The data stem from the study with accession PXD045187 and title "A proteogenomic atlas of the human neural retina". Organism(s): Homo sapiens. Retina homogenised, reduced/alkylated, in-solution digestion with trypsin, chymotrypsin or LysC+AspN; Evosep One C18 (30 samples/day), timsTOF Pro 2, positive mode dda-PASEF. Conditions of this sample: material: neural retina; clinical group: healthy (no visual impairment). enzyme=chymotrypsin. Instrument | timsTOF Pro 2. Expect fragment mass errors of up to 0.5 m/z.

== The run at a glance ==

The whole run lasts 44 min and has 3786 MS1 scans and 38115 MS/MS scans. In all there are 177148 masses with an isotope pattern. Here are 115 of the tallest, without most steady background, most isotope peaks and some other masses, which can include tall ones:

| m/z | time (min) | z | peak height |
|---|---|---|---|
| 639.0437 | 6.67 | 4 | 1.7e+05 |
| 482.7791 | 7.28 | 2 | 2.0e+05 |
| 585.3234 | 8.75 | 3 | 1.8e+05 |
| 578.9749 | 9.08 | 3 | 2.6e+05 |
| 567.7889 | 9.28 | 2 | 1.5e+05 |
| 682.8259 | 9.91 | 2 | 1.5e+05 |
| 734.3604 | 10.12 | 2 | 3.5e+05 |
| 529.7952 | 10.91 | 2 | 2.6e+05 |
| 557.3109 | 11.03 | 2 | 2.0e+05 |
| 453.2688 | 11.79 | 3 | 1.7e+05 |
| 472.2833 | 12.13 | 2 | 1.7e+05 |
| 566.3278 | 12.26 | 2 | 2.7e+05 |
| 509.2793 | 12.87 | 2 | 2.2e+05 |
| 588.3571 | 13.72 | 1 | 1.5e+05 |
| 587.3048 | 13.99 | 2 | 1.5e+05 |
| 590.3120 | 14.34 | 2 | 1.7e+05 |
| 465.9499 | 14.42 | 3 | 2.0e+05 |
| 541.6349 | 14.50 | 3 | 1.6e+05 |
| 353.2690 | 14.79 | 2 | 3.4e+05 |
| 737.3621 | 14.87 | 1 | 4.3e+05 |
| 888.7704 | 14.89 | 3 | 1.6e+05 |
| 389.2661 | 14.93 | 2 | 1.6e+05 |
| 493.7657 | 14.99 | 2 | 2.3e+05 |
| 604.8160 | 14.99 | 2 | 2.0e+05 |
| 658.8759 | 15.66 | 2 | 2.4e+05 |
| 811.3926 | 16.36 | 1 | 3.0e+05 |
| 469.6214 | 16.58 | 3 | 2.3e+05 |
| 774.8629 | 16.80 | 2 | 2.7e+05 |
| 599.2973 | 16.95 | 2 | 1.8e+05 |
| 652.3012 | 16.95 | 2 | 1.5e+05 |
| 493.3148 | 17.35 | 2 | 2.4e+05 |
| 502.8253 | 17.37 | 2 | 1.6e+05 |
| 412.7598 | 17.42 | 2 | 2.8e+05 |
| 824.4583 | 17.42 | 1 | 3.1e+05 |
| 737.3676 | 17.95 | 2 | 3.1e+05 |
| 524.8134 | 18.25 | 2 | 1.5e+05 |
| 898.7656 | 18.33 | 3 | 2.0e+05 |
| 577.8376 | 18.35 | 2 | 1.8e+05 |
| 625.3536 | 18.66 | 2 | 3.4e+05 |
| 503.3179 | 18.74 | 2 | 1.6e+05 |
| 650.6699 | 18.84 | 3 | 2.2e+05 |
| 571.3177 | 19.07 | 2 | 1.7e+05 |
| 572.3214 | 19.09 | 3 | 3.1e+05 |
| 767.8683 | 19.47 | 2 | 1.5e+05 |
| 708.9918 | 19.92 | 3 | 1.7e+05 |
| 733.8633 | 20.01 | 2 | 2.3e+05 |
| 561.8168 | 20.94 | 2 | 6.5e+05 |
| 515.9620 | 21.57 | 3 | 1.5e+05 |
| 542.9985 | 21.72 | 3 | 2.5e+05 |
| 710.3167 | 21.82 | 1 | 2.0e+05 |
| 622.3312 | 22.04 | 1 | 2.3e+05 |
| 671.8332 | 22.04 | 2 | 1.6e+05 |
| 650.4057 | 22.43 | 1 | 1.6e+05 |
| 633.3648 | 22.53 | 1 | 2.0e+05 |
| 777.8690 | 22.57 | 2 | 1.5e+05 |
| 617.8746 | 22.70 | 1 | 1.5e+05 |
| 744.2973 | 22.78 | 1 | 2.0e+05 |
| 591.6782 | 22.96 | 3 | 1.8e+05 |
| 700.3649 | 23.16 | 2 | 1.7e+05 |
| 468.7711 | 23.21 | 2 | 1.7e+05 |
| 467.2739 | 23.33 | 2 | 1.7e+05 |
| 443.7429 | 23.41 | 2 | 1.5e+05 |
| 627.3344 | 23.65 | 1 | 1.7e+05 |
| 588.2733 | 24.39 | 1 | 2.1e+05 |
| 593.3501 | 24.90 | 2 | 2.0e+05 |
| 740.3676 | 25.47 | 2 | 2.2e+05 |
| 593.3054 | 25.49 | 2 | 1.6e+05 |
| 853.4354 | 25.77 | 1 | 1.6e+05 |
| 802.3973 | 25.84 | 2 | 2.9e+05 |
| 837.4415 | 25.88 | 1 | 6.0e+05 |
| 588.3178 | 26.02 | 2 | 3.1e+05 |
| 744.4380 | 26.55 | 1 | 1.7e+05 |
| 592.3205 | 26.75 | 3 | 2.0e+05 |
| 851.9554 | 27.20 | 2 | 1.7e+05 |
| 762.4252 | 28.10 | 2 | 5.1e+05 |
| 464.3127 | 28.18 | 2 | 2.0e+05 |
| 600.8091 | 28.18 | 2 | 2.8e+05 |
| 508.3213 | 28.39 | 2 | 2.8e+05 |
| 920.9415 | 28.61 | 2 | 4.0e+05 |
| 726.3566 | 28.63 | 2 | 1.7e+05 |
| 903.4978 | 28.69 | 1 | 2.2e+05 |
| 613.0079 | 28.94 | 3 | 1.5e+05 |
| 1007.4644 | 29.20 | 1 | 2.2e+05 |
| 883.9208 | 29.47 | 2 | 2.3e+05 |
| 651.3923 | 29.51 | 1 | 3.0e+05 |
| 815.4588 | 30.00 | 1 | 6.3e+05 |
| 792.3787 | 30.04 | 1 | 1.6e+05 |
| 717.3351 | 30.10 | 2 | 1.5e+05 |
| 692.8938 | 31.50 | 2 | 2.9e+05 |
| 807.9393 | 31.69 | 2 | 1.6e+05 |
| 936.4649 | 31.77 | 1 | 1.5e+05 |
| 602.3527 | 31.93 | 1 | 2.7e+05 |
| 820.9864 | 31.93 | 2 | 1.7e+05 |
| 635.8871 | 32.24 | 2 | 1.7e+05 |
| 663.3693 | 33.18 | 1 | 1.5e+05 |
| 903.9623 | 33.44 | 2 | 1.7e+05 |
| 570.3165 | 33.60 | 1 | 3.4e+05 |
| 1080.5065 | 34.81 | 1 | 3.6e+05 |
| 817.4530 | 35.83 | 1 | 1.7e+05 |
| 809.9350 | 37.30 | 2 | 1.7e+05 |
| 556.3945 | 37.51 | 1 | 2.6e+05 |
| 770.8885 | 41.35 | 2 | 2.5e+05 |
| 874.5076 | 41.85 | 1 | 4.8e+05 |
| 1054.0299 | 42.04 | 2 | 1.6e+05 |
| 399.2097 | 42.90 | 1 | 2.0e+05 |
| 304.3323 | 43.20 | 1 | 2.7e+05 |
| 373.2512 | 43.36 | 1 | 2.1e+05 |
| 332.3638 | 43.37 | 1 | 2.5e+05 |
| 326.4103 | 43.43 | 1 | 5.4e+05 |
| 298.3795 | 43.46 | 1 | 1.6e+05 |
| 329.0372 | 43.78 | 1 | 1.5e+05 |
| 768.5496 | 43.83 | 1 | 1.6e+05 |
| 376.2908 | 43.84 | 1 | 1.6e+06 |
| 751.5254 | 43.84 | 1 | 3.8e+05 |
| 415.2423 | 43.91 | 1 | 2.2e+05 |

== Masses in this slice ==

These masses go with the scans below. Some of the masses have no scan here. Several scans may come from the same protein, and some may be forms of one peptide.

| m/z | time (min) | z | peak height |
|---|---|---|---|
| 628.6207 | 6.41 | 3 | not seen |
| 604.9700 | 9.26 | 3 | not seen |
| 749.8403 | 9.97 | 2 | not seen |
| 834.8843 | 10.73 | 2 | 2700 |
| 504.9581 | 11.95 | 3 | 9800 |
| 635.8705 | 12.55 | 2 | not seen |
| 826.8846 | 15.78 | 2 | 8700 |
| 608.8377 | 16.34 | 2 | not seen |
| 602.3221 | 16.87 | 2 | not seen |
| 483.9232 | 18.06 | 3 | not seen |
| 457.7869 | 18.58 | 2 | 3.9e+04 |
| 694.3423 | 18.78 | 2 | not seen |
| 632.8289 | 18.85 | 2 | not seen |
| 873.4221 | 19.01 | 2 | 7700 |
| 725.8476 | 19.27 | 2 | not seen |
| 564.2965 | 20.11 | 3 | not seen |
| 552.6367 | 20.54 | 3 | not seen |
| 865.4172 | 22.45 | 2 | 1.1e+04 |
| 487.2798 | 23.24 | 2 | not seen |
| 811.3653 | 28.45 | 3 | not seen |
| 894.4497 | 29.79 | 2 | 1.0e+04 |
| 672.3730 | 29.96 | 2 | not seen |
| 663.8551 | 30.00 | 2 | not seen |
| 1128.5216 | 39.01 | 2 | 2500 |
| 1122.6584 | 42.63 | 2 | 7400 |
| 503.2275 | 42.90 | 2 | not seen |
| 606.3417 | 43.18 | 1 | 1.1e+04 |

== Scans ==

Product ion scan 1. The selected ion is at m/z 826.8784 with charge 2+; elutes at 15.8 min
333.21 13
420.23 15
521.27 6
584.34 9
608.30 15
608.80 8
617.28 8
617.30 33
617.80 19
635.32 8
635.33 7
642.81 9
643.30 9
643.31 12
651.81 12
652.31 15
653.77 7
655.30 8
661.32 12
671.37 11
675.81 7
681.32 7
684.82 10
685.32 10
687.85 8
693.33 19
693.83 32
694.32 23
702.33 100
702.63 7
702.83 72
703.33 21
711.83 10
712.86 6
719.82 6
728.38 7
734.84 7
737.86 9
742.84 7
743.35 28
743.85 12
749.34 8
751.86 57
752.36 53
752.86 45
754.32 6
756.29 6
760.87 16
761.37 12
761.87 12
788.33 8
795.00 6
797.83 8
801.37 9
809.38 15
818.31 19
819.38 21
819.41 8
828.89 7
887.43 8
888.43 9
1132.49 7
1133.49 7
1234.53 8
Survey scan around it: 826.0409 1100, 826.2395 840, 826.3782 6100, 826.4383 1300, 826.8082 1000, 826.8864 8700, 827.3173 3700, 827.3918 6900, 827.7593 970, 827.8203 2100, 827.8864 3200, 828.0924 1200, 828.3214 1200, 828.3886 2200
Interpreted peaks:
m/z 333.21: y3
m/z 420.23: y4
m/z 521.27: y5
m/z 635.32: y6
m/z 584.34: b5
m/z 671.37: b6
m/z 887.43: b8
m/z 1132.49: b10
m/z 760.87: b14++
m/z 749.34: y7-NH3
m/z 643.31: a6
m/z 617.30: b11++ or y6-H2O
Match: ENARLSSEMNTSTVN
Confidence in the match: confident

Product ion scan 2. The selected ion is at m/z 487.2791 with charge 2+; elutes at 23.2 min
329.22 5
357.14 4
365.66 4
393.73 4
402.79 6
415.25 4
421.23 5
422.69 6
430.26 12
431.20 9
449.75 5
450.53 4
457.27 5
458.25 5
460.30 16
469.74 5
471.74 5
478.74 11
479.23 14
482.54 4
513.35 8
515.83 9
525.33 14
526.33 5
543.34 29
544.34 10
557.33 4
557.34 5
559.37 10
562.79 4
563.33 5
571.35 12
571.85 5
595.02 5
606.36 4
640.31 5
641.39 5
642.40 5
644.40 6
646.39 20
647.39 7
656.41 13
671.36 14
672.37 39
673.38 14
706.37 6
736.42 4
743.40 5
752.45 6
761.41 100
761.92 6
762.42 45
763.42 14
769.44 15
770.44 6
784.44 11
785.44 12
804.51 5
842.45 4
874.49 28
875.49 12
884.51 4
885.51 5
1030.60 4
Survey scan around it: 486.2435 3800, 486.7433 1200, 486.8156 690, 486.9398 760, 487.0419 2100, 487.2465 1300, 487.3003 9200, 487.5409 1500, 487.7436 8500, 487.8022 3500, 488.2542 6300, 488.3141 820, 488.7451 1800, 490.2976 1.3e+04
Interpreted peaks: -
Match: no reliable match

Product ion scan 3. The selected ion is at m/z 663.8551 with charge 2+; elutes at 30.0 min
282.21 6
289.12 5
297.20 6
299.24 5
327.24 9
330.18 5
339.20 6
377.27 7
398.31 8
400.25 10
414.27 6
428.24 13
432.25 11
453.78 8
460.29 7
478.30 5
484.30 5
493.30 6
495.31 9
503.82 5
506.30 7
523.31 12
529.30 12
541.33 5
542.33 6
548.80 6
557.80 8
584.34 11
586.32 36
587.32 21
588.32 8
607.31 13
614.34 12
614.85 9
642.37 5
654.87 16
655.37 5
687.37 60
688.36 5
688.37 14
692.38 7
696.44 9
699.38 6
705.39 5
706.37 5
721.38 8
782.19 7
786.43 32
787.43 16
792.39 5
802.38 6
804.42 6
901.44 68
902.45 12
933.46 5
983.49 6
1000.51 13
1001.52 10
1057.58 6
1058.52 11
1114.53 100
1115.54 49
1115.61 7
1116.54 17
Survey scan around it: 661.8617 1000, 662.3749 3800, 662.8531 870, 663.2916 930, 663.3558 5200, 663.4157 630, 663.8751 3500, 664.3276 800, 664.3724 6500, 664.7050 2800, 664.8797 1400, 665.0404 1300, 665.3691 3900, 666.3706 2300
Interpreted peaks:
m/z 432.25: y3
m/z 529.30: y4
m/z 586.32: y5
m/z 687.37: y6
m/z 786.43: y7
m/z 901.44: y8
m/z 1000.51: y9
m/z 1057.58: y10
m/z 1114.53: y11
m/z 557.80: y11++
m/z 614.34: y12++
m/z 327.24: b4
m/z 541.33: b6
m/z 414.27: y3-H2O
m/z 523.31: b6-H2O
m/z 299.24: a4
m/z 398.31: a5
m/z 654.87: p-H2O++
m/z 688.36: y6 isotope
m/z 787.43: y7 isotope
m/z 902.45: y8 isotope
m/z 1001.52: y9 isotope
m/z 1115.54: y11 isotope
Match: VLGGVDVTGPHLY
Confidence in the match: confident

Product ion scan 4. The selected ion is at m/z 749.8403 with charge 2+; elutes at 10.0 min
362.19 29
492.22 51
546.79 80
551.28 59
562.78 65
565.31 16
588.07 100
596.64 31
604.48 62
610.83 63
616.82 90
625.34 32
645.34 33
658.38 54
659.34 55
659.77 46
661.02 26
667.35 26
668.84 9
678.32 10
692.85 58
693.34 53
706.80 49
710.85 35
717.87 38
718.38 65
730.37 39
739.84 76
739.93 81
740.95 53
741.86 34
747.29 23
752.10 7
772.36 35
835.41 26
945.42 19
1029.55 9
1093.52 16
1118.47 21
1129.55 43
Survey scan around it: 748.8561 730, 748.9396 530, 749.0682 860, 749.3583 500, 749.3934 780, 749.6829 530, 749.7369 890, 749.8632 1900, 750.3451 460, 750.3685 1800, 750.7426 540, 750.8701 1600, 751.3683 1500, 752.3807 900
Interpreted peaks: -
Match: not identified

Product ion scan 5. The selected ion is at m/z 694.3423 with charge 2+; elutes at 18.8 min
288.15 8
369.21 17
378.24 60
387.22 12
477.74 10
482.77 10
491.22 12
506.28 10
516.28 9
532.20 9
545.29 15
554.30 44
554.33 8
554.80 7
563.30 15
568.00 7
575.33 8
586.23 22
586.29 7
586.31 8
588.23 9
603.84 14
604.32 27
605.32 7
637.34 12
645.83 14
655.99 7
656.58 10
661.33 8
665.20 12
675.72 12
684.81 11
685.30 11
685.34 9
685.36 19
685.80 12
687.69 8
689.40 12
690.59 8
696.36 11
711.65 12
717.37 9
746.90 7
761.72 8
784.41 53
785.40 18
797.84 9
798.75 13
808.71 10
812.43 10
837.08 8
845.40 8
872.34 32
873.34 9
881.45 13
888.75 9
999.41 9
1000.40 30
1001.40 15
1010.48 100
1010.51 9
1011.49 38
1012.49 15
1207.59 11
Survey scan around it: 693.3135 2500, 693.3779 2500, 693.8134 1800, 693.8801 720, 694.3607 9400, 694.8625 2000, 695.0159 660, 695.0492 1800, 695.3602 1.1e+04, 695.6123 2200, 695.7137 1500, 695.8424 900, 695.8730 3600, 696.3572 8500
Interpreted peaks:
m/z 378.24: y3
m/z 604.32: y5
m/z 554.30: b6
m/z 784.41: b8
m/z 881.45: b9
m/z 1010.48: b10
m/z 586.31: y5-H2O
m/z 637.34: b7-H2O
m/z 685.36: p-H2O++
m/z 605.32: y5 isotope
m/z 785.40: b8 isotope
Match: RGPVSGTEPEPVY
Confidence in the match: probable

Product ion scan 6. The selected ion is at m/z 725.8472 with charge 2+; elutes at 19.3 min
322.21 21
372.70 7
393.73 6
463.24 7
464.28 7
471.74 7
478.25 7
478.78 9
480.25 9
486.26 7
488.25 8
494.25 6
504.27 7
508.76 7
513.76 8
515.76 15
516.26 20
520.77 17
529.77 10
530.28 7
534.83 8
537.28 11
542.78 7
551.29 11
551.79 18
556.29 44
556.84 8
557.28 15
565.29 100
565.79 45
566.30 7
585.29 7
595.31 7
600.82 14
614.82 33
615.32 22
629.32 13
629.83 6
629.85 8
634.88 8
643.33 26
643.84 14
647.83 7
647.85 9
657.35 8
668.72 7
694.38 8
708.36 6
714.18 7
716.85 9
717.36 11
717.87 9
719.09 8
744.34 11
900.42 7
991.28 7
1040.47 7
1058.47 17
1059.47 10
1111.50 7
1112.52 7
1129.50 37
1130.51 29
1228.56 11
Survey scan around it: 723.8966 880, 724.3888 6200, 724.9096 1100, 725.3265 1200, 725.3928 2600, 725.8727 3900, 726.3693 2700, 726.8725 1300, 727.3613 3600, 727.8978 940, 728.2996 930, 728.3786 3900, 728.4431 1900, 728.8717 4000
Interpreted peaks:
m/z 322.21: y3
m/z 464.28: y5
m/z 551.29: y6
m/z 647.85: y12++
m/z 657.35: b6
m/z 900.42: b8
m/z 494.25: b9++
m/z 1058.47: b10
m/z 529.77: b10++
m/z 1129.50: b11
m/z 565.29: b11++
m/z 1228.56: b12
m/z 614.82: b12++
m/z 643.33: b13++
m/z 1040.47: b10-H2O
m/z 1111.50: b11-H2O
m/z 556.29: b11-H2O++
m/z 629.32: a6
m/z 716.85: p-H2O++
m/z 1059.47: b10 isotope
m/z 1130.51: b11 isotope
Match: GVQSERQDSAAVGF
Confidence in the match: confident

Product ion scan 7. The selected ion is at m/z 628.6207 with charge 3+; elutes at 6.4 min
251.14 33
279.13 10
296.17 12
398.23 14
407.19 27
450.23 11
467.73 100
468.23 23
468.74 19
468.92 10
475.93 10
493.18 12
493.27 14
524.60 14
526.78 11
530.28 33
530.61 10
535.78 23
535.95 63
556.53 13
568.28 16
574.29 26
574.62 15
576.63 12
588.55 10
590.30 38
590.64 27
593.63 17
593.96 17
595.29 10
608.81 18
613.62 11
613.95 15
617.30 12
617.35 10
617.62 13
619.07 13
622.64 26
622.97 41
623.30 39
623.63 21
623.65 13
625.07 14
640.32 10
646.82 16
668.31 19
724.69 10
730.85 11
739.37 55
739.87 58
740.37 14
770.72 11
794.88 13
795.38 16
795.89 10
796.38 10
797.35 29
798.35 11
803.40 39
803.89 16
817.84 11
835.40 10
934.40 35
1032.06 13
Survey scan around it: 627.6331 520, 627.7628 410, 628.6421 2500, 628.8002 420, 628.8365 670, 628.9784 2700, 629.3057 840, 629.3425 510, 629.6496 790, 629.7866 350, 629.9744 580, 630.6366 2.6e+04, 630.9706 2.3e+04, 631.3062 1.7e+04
Interpreted peaks:
m/z 668.31: y5
m/z 797.35: y6
m/z 934.40: y7
m/z 467.73: y7++
m/z 646.82: y10++
m/z 739.37: y12++
m/z 803.40: y13++
m/z 590.30: y14+++
m/z 279.13: b2
m/z 407.19: b3
m/z 475.93: b8++
m/z 608.81: b10++
m/z 574.29: b5-H2O
m/z 251.14: a2
m/z 622.97: p-H2O+++
m/z 798.35: y6 isotope
Match: DYQGKTEKHESQRDY
Confidence in the match: probable

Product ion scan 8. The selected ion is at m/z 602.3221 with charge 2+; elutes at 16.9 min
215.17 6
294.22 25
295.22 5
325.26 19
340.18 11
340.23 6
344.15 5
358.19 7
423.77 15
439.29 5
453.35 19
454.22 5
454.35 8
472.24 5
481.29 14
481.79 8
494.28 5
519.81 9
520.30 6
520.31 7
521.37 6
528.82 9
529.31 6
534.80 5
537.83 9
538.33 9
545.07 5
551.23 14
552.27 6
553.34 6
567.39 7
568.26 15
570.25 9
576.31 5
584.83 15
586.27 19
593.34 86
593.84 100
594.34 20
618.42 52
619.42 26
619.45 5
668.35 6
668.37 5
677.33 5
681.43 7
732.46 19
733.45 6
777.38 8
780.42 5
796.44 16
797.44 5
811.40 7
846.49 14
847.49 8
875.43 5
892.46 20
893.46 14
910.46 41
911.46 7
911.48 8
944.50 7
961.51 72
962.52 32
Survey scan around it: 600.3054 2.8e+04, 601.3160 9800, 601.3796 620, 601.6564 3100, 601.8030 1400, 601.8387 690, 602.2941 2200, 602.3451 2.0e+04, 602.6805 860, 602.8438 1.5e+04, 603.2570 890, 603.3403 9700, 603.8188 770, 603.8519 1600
Interpreted peaks:
m/z 294.22: y2
m/z 521.37: y4
m/z 618.42: y5
m/z 732.46: y6
m/z 846.49: y7
m/z 423.77: y7++
m/z 961.51: y8
m/z 481.29: y8++
m/z 537.83: y9++
m/z 358.19: b3
m/z 472.24: b4
m/z 586.27: b5
m/z 811.40: b7
m/z 910.46: b8
m/z 519.81: b9++
m/z 944.50: y8-NH3
m/z 528.82: y9-H2O++
m/z 340.18: b3-H2O
m/z 568.26: b5-H2O
m/z 892.46: b8-H2O
m/z 215.17: a2
m/z 593.34: p-H2O++
m/z 619.42: y5 isotope
m/z 733.45: y6 isotope
m/z 847.49: y7 isotope
m/z 911.46: b8 isotope
m/z 962.52: y8 isotope
Match: EIDNNPKVKF
Confidence in the match: confident

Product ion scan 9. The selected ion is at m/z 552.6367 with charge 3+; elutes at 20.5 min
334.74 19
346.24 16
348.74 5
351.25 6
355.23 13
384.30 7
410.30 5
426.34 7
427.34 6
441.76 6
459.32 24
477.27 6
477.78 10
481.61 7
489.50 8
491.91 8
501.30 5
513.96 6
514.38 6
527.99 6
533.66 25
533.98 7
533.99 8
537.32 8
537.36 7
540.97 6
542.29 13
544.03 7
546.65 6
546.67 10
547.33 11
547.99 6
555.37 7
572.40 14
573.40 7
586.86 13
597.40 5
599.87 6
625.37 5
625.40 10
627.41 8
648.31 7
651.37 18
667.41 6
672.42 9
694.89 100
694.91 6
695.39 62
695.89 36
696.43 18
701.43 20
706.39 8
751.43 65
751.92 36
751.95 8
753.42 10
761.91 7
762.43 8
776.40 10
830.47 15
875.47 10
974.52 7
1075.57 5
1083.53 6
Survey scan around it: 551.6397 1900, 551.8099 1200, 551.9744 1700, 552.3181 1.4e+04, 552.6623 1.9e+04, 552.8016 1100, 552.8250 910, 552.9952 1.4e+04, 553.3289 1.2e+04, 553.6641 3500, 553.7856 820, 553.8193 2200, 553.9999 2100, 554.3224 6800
Interpreted peaks:
m/z 648.31: y5
m/z 776.40: y6
m/z 875.47: y7
m/z 974.52: y8
m/z 537.32: y9++
m/z 586.86: y10++
m/z 651.37: y11++
m/z 694.89: y12++
m/z 751.43: y13++
m/z 533.99: y14+++
m/z 355.23: b4
m/z 546.67: p-H2O+++
Match: GPISEVVVVKDRETQ
Confidence in the match: probable

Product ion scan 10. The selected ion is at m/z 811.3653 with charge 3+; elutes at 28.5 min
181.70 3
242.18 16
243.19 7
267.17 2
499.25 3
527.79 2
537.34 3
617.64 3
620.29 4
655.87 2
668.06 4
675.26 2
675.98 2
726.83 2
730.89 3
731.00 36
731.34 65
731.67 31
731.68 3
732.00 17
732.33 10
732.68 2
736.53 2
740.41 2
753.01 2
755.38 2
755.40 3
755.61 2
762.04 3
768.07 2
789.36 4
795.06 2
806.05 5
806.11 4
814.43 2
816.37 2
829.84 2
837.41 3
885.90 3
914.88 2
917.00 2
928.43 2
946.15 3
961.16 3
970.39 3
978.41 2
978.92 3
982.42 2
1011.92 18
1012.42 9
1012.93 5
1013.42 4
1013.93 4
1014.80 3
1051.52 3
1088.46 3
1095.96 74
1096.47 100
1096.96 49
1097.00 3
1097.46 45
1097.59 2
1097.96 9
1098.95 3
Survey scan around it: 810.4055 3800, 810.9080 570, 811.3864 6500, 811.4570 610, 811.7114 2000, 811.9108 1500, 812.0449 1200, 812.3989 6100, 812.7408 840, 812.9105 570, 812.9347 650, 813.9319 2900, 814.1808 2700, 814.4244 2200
Interpreted peaks: -
Match: no peptide assigned

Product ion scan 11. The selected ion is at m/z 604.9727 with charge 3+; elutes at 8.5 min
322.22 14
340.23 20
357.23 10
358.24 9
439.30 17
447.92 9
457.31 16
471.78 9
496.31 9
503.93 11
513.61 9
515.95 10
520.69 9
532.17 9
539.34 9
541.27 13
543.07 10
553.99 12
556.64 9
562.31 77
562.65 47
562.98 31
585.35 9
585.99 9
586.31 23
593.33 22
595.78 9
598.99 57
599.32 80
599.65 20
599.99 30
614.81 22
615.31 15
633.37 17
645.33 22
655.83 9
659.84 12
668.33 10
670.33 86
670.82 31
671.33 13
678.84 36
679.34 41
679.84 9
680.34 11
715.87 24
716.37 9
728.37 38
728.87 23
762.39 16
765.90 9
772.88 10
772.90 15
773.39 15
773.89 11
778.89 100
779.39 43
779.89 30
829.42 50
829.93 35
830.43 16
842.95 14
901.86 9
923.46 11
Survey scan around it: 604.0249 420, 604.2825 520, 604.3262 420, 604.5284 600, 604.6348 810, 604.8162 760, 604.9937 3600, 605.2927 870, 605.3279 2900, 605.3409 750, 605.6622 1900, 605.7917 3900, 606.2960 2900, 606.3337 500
Interpreted peaks:
m/z 496.31: y4
m/z 633.37: y5
m/z 762.39: y6
m/z 543.07: y9++
m/z 614.81: y11++
m/z 678.84: y12++
m/z 728.37: y13++
m/z 778.89: y14++
m/z 842.95: y15++
m/z 562.31: y15+++
m/z 457.31: b5
m/z 585.35: b6
m/z 923.46: b10
m/z 715.87: b14++
m/z 772.90: b15++
m/z 829.42: b16++
m/z 340.23: b4-H2O
m/z 439.30: b5-H2O
m/z 586.31: y10++ or y16+++
m/z 599.32: p-H2O+++
Match: GAKTVQGSGHQEHINIH
Confidence in the match: confident

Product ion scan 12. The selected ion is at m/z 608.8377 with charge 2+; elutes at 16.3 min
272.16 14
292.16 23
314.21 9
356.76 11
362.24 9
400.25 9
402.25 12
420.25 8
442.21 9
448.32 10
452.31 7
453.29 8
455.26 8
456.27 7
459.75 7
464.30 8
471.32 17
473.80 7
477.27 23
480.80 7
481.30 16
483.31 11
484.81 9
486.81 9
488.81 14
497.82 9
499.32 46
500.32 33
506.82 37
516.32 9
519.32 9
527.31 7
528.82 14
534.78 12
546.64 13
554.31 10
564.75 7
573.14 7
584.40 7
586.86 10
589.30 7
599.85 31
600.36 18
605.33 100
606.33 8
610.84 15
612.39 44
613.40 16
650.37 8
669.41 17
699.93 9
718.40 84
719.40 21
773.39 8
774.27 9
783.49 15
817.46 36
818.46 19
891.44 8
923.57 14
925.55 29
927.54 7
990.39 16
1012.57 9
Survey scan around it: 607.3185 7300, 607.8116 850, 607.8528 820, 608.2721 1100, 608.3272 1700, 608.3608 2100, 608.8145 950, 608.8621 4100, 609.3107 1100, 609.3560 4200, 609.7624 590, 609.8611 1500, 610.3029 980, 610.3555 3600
Interpreted peaks:
m/z 292.16: y2
m/z 420.25: y3
m/z 477.27: y4
m/z 605.33: y6
m/z 718.40: y7
m/z 817.46: y8
m/z 272.16: b3
m/z 400.25: b4
m/z 499.32: b5
m/z 612.39: b6
m/z 669.41: b7
m/z 925.55: b10
m/z 1012.57: b11
m/z 506.82: b11++
m/z 402.25: y3-H2O
m/z 927.54: y9-H2O
m/z 464.30: y9-H2O++
m/z 481.30: b5-H2O
m/z 471.32: a5
m/z 584.40: a6
m/z 599.85: p-H2O++
m/z 606.33: y6 isotope
m/z 613.40: b6 isotope
m/z 719.40: y7 isotope
m/z 818.46: y8 isotope
Match: AAEKVIGAGKSW
Confidence in the match: confident

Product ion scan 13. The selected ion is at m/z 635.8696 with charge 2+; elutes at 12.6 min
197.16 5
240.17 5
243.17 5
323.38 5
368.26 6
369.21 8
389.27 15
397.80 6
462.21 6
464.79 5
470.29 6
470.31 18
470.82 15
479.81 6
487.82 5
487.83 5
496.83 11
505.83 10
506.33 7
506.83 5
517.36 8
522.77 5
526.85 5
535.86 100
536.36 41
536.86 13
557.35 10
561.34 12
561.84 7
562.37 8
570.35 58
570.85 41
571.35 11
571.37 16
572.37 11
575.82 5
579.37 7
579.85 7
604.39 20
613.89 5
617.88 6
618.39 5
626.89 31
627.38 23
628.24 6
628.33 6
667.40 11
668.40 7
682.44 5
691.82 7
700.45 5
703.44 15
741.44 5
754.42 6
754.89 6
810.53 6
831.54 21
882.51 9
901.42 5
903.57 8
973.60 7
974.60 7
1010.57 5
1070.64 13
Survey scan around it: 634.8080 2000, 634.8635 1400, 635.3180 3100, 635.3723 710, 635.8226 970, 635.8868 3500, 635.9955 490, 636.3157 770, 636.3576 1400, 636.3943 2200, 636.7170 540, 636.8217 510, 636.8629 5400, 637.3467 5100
Interpreted peaks:
m/z 389.27: y3
m/z 517.36: y4
m/z 604.39: y5
m/z 703.44: y6
m/z 831.54: y7
m/z 973.60: y9
m/z 1070.64: y10
m/z 535.86: y10++
m/z 369.21: b4
m/z 667.40: b7
m/z 754.42: b8
m/z 882.51: b9
m/z 1010.57: b10
m/z 505.83: b10++
m/z 570.35: b11++
m/z 243.17: y2-H2O
m/z 626.89: p-H2O++
Match: (+42.01)-SAPAAKVSKKEL
Confidence in the match: confident

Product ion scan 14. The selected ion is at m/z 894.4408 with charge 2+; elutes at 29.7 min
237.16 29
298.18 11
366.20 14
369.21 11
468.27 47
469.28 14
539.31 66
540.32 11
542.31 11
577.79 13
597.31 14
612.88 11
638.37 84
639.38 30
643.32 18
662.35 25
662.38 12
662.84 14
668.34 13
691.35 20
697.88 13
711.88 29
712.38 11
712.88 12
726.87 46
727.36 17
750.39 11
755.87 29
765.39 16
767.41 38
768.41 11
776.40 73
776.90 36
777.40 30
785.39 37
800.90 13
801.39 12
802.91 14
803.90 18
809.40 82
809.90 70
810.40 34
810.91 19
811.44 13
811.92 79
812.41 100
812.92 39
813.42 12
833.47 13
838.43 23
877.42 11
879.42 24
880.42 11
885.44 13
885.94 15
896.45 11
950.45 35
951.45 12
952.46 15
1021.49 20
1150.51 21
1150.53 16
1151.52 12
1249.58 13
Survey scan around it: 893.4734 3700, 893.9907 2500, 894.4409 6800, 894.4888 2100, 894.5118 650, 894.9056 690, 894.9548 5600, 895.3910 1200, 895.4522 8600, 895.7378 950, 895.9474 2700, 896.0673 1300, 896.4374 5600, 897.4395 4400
Interpreted peaks:
m/z 237.16: y2
m/z 366.20: y3
m/z 765.39: y7
m/z 879.42: y8
m/z 950.45: y9
m/z 1021.49: y10
m/z 1150.51: y11
m/z 1249.58: y12
m/z 809.40: y16++
m/z 468.27: b5
m/z 539.31: b6
m/z 638.37: b7
m/z 767.41: b8
m/z 838.43: b9
m/z 776.40: b16++
m/z 811.92: b17++
m/z 885.44: p-H2O++
m/z 469.28: b5 isotope
m/z 540.32: b6 isotope
m/z 639.38: b7 isotope
m/z 768.41: b8 isotope
m/z 880.42: y8 isotope
m/z 951.45: y9 isotope
Match: GLPAEAVEAANKGDVEAF
Confidence in the match: confident

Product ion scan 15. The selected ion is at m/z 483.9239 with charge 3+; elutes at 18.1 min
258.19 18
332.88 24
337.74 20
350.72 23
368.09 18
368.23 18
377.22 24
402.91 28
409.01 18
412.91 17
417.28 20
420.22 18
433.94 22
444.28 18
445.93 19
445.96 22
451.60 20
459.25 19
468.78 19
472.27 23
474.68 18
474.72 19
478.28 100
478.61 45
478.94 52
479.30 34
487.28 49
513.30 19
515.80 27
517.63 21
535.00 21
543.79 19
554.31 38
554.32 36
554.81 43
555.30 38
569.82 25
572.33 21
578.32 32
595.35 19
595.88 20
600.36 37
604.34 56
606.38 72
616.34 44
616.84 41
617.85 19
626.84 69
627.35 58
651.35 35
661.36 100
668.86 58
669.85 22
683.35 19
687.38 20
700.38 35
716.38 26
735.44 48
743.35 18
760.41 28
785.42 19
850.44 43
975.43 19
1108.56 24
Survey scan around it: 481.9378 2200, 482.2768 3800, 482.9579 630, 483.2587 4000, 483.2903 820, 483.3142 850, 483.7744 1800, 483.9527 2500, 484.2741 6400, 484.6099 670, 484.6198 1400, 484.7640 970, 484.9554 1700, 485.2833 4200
Interpreted peaks:
m/z 478.28: y4
m/z 606.38: y5
m/z 735.44: y6
m/z 368.09: y6++
m/z 850.44: y7
m/z 554.31: y10++
m/z 661.36: y12++
m/z 487.28: b5
m/z 600.36: b6
m/z 616.34: b11++
m/z 459.25: a5
Match: KDVGSLDEKMKSL
Confidence in the match: confident

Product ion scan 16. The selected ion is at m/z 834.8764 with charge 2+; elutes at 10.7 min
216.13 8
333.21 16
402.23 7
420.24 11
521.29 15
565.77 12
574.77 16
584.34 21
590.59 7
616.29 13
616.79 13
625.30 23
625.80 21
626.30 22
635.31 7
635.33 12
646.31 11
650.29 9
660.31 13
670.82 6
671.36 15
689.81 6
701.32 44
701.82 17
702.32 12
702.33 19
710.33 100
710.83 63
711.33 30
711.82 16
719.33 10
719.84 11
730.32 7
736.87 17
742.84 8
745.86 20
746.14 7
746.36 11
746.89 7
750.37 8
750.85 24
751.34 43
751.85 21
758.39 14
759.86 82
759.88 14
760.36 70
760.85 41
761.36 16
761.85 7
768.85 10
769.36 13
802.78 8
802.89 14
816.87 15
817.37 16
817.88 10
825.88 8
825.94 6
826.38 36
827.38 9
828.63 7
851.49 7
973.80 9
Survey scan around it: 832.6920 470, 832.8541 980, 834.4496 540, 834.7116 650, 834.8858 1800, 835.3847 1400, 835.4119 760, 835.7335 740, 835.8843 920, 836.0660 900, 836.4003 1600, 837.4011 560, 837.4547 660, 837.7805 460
Compared with scan 1, this peptide measures about 16.00 Da heavier. Recurring here: scan 1's b5, b6, y3, y4, y5 and y6.
Interpreted peaks:
m/z 333.21: y3
m/z 420.24: y4
m/z 521.29: y5
m/z 635.33: y6
m/z 584.34: b5
m/z 671.36: b6
m/z 758.39: b7
m/z 402.23: y4-H2O
m/z 216.13: a2
m/z 730.32: a7
m/z 825.88: p-H2O++
Match: ENARLSSEM(+15.99)NTSTVN
Confidence in the match: confident

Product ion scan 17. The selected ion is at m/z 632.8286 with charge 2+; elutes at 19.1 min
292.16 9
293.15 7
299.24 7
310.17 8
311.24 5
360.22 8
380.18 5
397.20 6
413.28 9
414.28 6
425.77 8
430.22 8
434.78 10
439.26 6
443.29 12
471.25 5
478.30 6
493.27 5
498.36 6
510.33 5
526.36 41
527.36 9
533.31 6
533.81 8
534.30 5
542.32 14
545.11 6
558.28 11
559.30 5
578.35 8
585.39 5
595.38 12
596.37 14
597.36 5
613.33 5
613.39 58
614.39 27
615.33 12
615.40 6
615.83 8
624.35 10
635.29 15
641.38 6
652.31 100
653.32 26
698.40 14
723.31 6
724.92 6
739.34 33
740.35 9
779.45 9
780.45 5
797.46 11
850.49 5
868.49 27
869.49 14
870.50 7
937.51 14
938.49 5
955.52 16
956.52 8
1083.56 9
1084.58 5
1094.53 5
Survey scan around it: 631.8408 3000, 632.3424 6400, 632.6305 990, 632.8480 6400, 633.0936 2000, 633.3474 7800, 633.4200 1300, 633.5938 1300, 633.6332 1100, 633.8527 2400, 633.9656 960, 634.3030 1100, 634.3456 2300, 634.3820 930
Interpreted peaks:
m/z 310.17: y2
m/z 397.20: y3
m/z 652.31: y6
m/z 739.34: y7
m/z 1094.53: y10
m/z 299.24: b3
m/z 413.28: b4
m/z 526.36: b5
m/z 613.39: b6
m/z 797.46: b8
m/z 868.49: b9
m/z 434.78: b9++
m/z 955.52: b10
m/z 1083.56: b11
m/z 542.32: b11++
m/z 292.16: y2-H2O
m/z 380.18: y3-NH3
m/z 635.29: y6-NH3
m/z 595.38: b6-H2O
m/z 596.37: b6-NH3
m/z 779.45: b8-H2O
m/z 850.49: b9-H2O
m/z 937.51: b10-H2O
m/z 498.36: a5
m/z 585.39: a6
m/z 527.36: b5 isotope
m/z 597.36: b6-NH3 isotope
m/z 614.39: b6 isotope
m/z 653.32: y6 isotope
m/z 740.35: y7 isotope
m/z 869.49: b9 isotope
m/z 956.52: b10 isotope
m/z 1084.58: b11 isotope
Match: GLKNLSPSASQY
Confidence in the match: confident

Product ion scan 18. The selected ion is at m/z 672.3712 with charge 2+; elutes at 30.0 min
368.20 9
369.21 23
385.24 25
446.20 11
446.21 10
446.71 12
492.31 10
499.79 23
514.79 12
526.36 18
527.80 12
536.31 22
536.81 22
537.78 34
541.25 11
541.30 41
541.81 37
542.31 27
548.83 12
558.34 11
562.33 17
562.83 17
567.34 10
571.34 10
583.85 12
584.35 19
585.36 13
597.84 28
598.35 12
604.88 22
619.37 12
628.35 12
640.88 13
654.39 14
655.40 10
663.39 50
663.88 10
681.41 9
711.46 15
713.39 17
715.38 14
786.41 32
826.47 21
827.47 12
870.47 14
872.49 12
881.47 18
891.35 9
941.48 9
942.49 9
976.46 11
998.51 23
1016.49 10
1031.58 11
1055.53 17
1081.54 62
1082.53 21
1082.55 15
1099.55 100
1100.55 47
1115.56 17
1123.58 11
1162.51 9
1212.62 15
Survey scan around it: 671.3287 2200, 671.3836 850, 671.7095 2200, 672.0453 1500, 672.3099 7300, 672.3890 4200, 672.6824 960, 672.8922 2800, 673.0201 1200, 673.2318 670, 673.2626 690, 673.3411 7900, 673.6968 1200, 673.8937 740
Interpreted peaks:
m/z 385.24: b4
m/z 584.35: b6
m/z 713.39: b7
m/z 826.47: b8
m/z 941.48: b9
m/z 998.51: b10
m/z 1099.55: b11
m/z 1212.62: b12
m/z 942.49: y9-NH3
m/z 567.34: b6-NH3
m/z 1081.54: b11-H2O
m/z 663.39: p-H2O++
m/z 827.47: b8 isotope
m/z 1100.55: b11 isotope
Match: AEIAKAELDGTIL
Confidence in the match: confident

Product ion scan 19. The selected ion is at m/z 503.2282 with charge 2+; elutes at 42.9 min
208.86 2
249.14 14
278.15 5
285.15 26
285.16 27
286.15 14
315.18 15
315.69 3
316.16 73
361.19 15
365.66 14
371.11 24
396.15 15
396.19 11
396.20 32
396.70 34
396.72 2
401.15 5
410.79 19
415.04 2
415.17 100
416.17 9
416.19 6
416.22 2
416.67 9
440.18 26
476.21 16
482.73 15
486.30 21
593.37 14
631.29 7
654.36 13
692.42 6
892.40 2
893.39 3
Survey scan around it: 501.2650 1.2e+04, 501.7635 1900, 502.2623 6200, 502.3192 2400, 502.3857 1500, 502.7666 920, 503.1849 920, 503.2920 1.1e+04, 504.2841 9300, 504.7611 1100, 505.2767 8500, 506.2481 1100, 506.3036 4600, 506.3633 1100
Interpreted peaks: -
Match: no confident match

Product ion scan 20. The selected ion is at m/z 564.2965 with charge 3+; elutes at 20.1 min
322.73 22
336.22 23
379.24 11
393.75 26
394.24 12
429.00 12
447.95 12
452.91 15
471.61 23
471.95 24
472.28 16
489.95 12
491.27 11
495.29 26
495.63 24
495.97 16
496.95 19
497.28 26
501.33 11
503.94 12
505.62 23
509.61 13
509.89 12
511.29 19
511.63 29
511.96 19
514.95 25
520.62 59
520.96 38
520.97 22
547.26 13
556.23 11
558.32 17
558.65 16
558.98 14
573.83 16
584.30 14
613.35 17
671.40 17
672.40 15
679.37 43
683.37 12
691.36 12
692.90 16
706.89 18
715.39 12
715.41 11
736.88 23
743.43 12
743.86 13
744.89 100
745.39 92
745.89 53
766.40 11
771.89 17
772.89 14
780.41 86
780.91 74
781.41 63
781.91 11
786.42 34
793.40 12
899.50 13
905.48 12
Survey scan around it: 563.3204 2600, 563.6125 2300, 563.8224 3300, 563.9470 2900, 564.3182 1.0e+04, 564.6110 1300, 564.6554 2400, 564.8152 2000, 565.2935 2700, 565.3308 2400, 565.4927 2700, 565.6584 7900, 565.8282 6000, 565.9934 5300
Interpreted peaks:
m/z 691.36: y6
m/z 905.48: y8
m/z 671.40: b6
m/z 786.42: b7
m/z 393.75: b7++
m/z 899.50: b8
m/z 679.37: b12++
m/z 744.89: b13++
m/z 780.41: b14++
m/z 520.62: b14+++
m/z 497.28: b4-H2O or b13+++
Match: KRETGVDLTKDNMAL
Confidence in the match: confident

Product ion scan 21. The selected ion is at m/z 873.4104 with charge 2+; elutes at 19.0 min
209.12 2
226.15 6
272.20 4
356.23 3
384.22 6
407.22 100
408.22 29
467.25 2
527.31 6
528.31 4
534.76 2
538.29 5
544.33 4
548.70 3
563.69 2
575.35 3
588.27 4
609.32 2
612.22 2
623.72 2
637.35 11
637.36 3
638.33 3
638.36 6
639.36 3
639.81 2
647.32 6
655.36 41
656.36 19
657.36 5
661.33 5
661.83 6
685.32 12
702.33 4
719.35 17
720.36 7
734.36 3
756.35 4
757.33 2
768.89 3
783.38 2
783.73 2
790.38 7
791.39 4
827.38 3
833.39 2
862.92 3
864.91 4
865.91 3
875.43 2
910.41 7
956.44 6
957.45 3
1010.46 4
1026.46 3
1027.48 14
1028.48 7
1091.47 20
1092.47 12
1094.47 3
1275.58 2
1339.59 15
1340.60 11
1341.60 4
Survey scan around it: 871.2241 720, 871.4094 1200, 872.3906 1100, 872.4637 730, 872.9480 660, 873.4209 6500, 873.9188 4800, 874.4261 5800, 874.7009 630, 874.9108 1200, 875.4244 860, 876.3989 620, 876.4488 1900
Interpreted peaks:
m/z 407.22: y4
m/z 719.35: y7
m/z 790.38: y8
m/z 1091.47: y11
m/z 272.20: b3
m/z 527.31: b6
m/z 655.36: b7
m/z 956.44: b10
m/z 1027.48: b11
m/z 1339.59: b14
m/z 702.33: y7-NH3
m/z 637.35: b7-H2O
m/z 734.36: b8-H2O
m/z 1010.46: b11-NH3
m/z 408.22: y4 isotope
m/z 656.36: b7 isotope
m/z 720.36: y7 isotope
m/z 957.45: b10 isotope
m/z 1028.48: b11 isotope
m/z 1092.47: y11 isotope
m/z 1340.60: b14 isotope
Match: TVAPASQPGM(+15.99)APSQPGAY
Confidence in the match: probable

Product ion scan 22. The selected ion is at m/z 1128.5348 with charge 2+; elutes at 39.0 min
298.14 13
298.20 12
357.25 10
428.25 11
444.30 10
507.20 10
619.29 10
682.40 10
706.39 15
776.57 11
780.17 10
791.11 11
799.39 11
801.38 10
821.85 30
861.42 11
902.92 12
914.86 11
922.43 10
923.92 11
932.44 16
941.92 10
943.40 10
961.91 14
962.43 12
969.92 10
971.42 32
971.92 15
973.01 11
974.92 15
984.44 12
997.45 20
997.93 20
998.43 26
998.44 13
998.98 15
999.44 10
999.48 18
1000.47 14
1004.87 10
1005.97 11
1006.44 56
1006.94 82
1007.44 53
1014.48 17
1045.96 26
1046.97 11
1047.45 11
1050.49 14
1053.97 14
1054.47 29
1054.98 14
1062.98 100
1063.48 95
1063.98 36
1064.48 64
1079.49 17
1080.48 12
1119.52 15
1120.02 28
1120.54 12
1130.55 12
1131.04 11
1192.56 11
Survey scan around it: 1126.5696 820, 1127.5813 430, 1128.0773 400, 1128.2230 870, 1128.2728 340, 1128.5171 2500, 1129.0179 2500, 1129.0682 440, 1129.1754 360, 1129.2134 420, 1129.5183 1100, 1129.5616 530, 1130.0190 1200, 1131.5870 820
Interpreted peaks:
m/z 706.39: y6
m/z 1064.48: y10
m/z 1014.48: y19++
m/z 357.25: b3
m/z 932.44: b9
m/z 1079.49: b10
m/z 1192.56: b11
m/z 971.42: b18++
m/z 1006.94: b19++
m/z 1062.98: b20++
m/z 298.20: y3-H2O
m/z 1047.45: y10-NH3
m/z 444.30: y4 or b4
m/z 1119.52: p-H2O++
m/z 1080.48: b10 isotope
Match: EVKSTNGDTFLGGEDFDQALL
Confidence in the match: confident

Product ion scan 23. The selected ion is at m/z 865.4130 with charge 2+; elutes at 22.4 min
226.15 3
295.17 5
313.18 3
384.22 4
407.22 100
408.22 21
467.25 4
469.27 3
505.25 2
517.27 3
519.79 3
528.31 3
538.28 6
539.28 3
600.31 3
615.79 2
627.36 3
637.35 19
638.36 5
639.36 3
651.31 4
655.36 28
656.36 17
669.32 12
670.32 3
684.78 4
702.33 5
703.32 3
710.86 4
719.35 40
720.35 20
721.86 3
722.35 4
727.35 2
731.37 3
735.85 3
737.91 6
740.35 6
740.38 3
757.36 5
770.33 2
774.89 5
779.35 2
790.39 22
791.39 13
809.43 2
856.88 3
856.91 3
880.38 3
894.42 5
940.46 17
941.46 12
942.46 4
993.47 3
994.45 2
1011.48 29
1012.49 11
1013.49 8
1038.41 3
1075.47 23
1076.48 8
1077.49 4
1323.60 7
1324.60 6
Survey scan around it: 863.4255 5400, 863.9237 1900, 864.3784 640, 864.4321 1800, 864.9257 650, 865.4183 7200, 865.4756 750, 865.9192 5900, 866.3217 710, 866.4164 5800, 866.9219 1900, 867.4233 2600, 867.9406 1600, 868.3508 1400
Compared with scan 21, the neutral mass is about 15.99 Da lighter. Shared peaks include that scan's b7, y4, y7 and y8. Moved by the same mass: scan 21's b10 to 940.46, b11 to 1011.48, b14 to 1323.60, y11 to 1075.47.
Interpreted peaks:
m/z 407.22: y4
m/z 719.35: y7
m/z 790.39: y8
m/z 1075.47: y11
m/z 655.36: b7
m/z 809.43: b9
m/z 940.46: b10
m/z 1011.48: b11
m/z 1323.60: b14
m/z 517.27: y5-H2O
m/z 702.33: y7-NH3
m/z 637.35: b7-H2O
m/z 993.47: b11-H2O
m/z 627.36: a7
m/z 408.22: y4 isotope
m/z 720.35: y7 isotope
m/z 941.46: b10 isotope
m/z 1012.49: b11 isotope
m/z 1076.48: y11 isotope
m/z 1324.60: b14 isotope
Match: TVAPASQPGMAPSQPGAY
Confidence in the match: probable

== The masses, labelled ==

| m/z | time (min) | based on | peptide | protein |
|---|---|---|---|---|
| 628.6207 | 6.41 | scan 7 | DYQGKTEKHESQRDY | CTTN |
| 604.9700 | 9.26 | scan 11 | GAKTVQGSGHQEHINIH | CTTN |
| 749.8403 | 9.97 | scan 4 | unlabelled | - |
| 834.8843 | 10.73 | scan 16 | ENARLSSEM(+15.99)NTSTVN | LMNB1 |
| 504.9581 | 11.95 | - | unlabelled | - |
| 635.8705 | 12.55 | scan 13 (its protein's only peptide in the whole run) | (+42.01)-SAPAAKVSKKEL | SET (rests on one peptide) |
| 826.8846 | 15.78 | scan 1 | ENARLSSEMNTSTVN | LMNB1 |
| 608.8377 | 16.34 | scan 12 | AAEKVIGAGKSW | CSRP1 |
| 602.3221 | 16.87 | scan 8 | EIDNNPKVKF | PSIP1 |
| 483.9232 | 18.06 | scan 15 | KDVGSLDEKMKSL | S100A13 |
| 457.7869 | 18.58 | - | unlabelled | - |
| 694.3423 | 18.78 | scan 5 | RGPVSGTEPEPVY | CTTN |
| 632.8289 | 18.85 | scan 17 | GLKNLSPSASQY | GUCA1A |
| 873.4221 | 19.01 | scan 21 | TVAPASQPGM(+15.99)APSQPGAY | TFG |
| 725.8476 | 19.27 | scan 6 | GVQSERQDSAAVGF | CTTN |
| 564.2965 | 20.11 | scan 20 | KRETGVDLTKDNMAL | HSPA9 |
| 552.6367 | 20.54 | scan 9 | GPISEVVVVKDRETQ | RBM3 |
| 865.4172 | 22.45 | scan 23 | TVAPASQPGMAPSQPGAY | TFG |
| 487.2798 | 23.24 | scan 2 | unlabelled | - |
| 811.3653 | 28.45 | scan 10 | unlabelled | - |
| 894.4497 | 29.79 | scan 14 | GLPAEAVEAANKGDVEAF | ADRM1 |
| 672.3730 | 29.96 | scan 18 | AEIAKAELDGTIL | PSPC1 |
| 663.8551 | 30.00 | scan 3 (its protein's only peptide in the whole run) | VLGGVDVTGPHLY | PSMB7 (rests on one peptide) |
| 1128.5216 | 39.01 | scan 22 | EVKSTNGDTFLGGEDFDQALL | HSPA9 |
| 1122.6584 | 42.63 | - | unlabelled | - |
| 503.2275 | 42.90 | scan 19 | unlabelled | - |
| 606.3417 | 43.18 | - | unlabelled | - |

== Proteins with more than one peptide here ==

- Scans 5, 6, 7 and 11: 4 peptides of Src substrate cortactin (CTTN, Q14247). These scans cover residues 40-56, 177-191, 274-287 and 434-446 of its 550 residues.
- Scans 20 and 22: 2 peptides of Stress-70 protein, mitochondrial (HSPA9, P38646). These scans cover residues 263-283 and 291-305 of its 679 residues.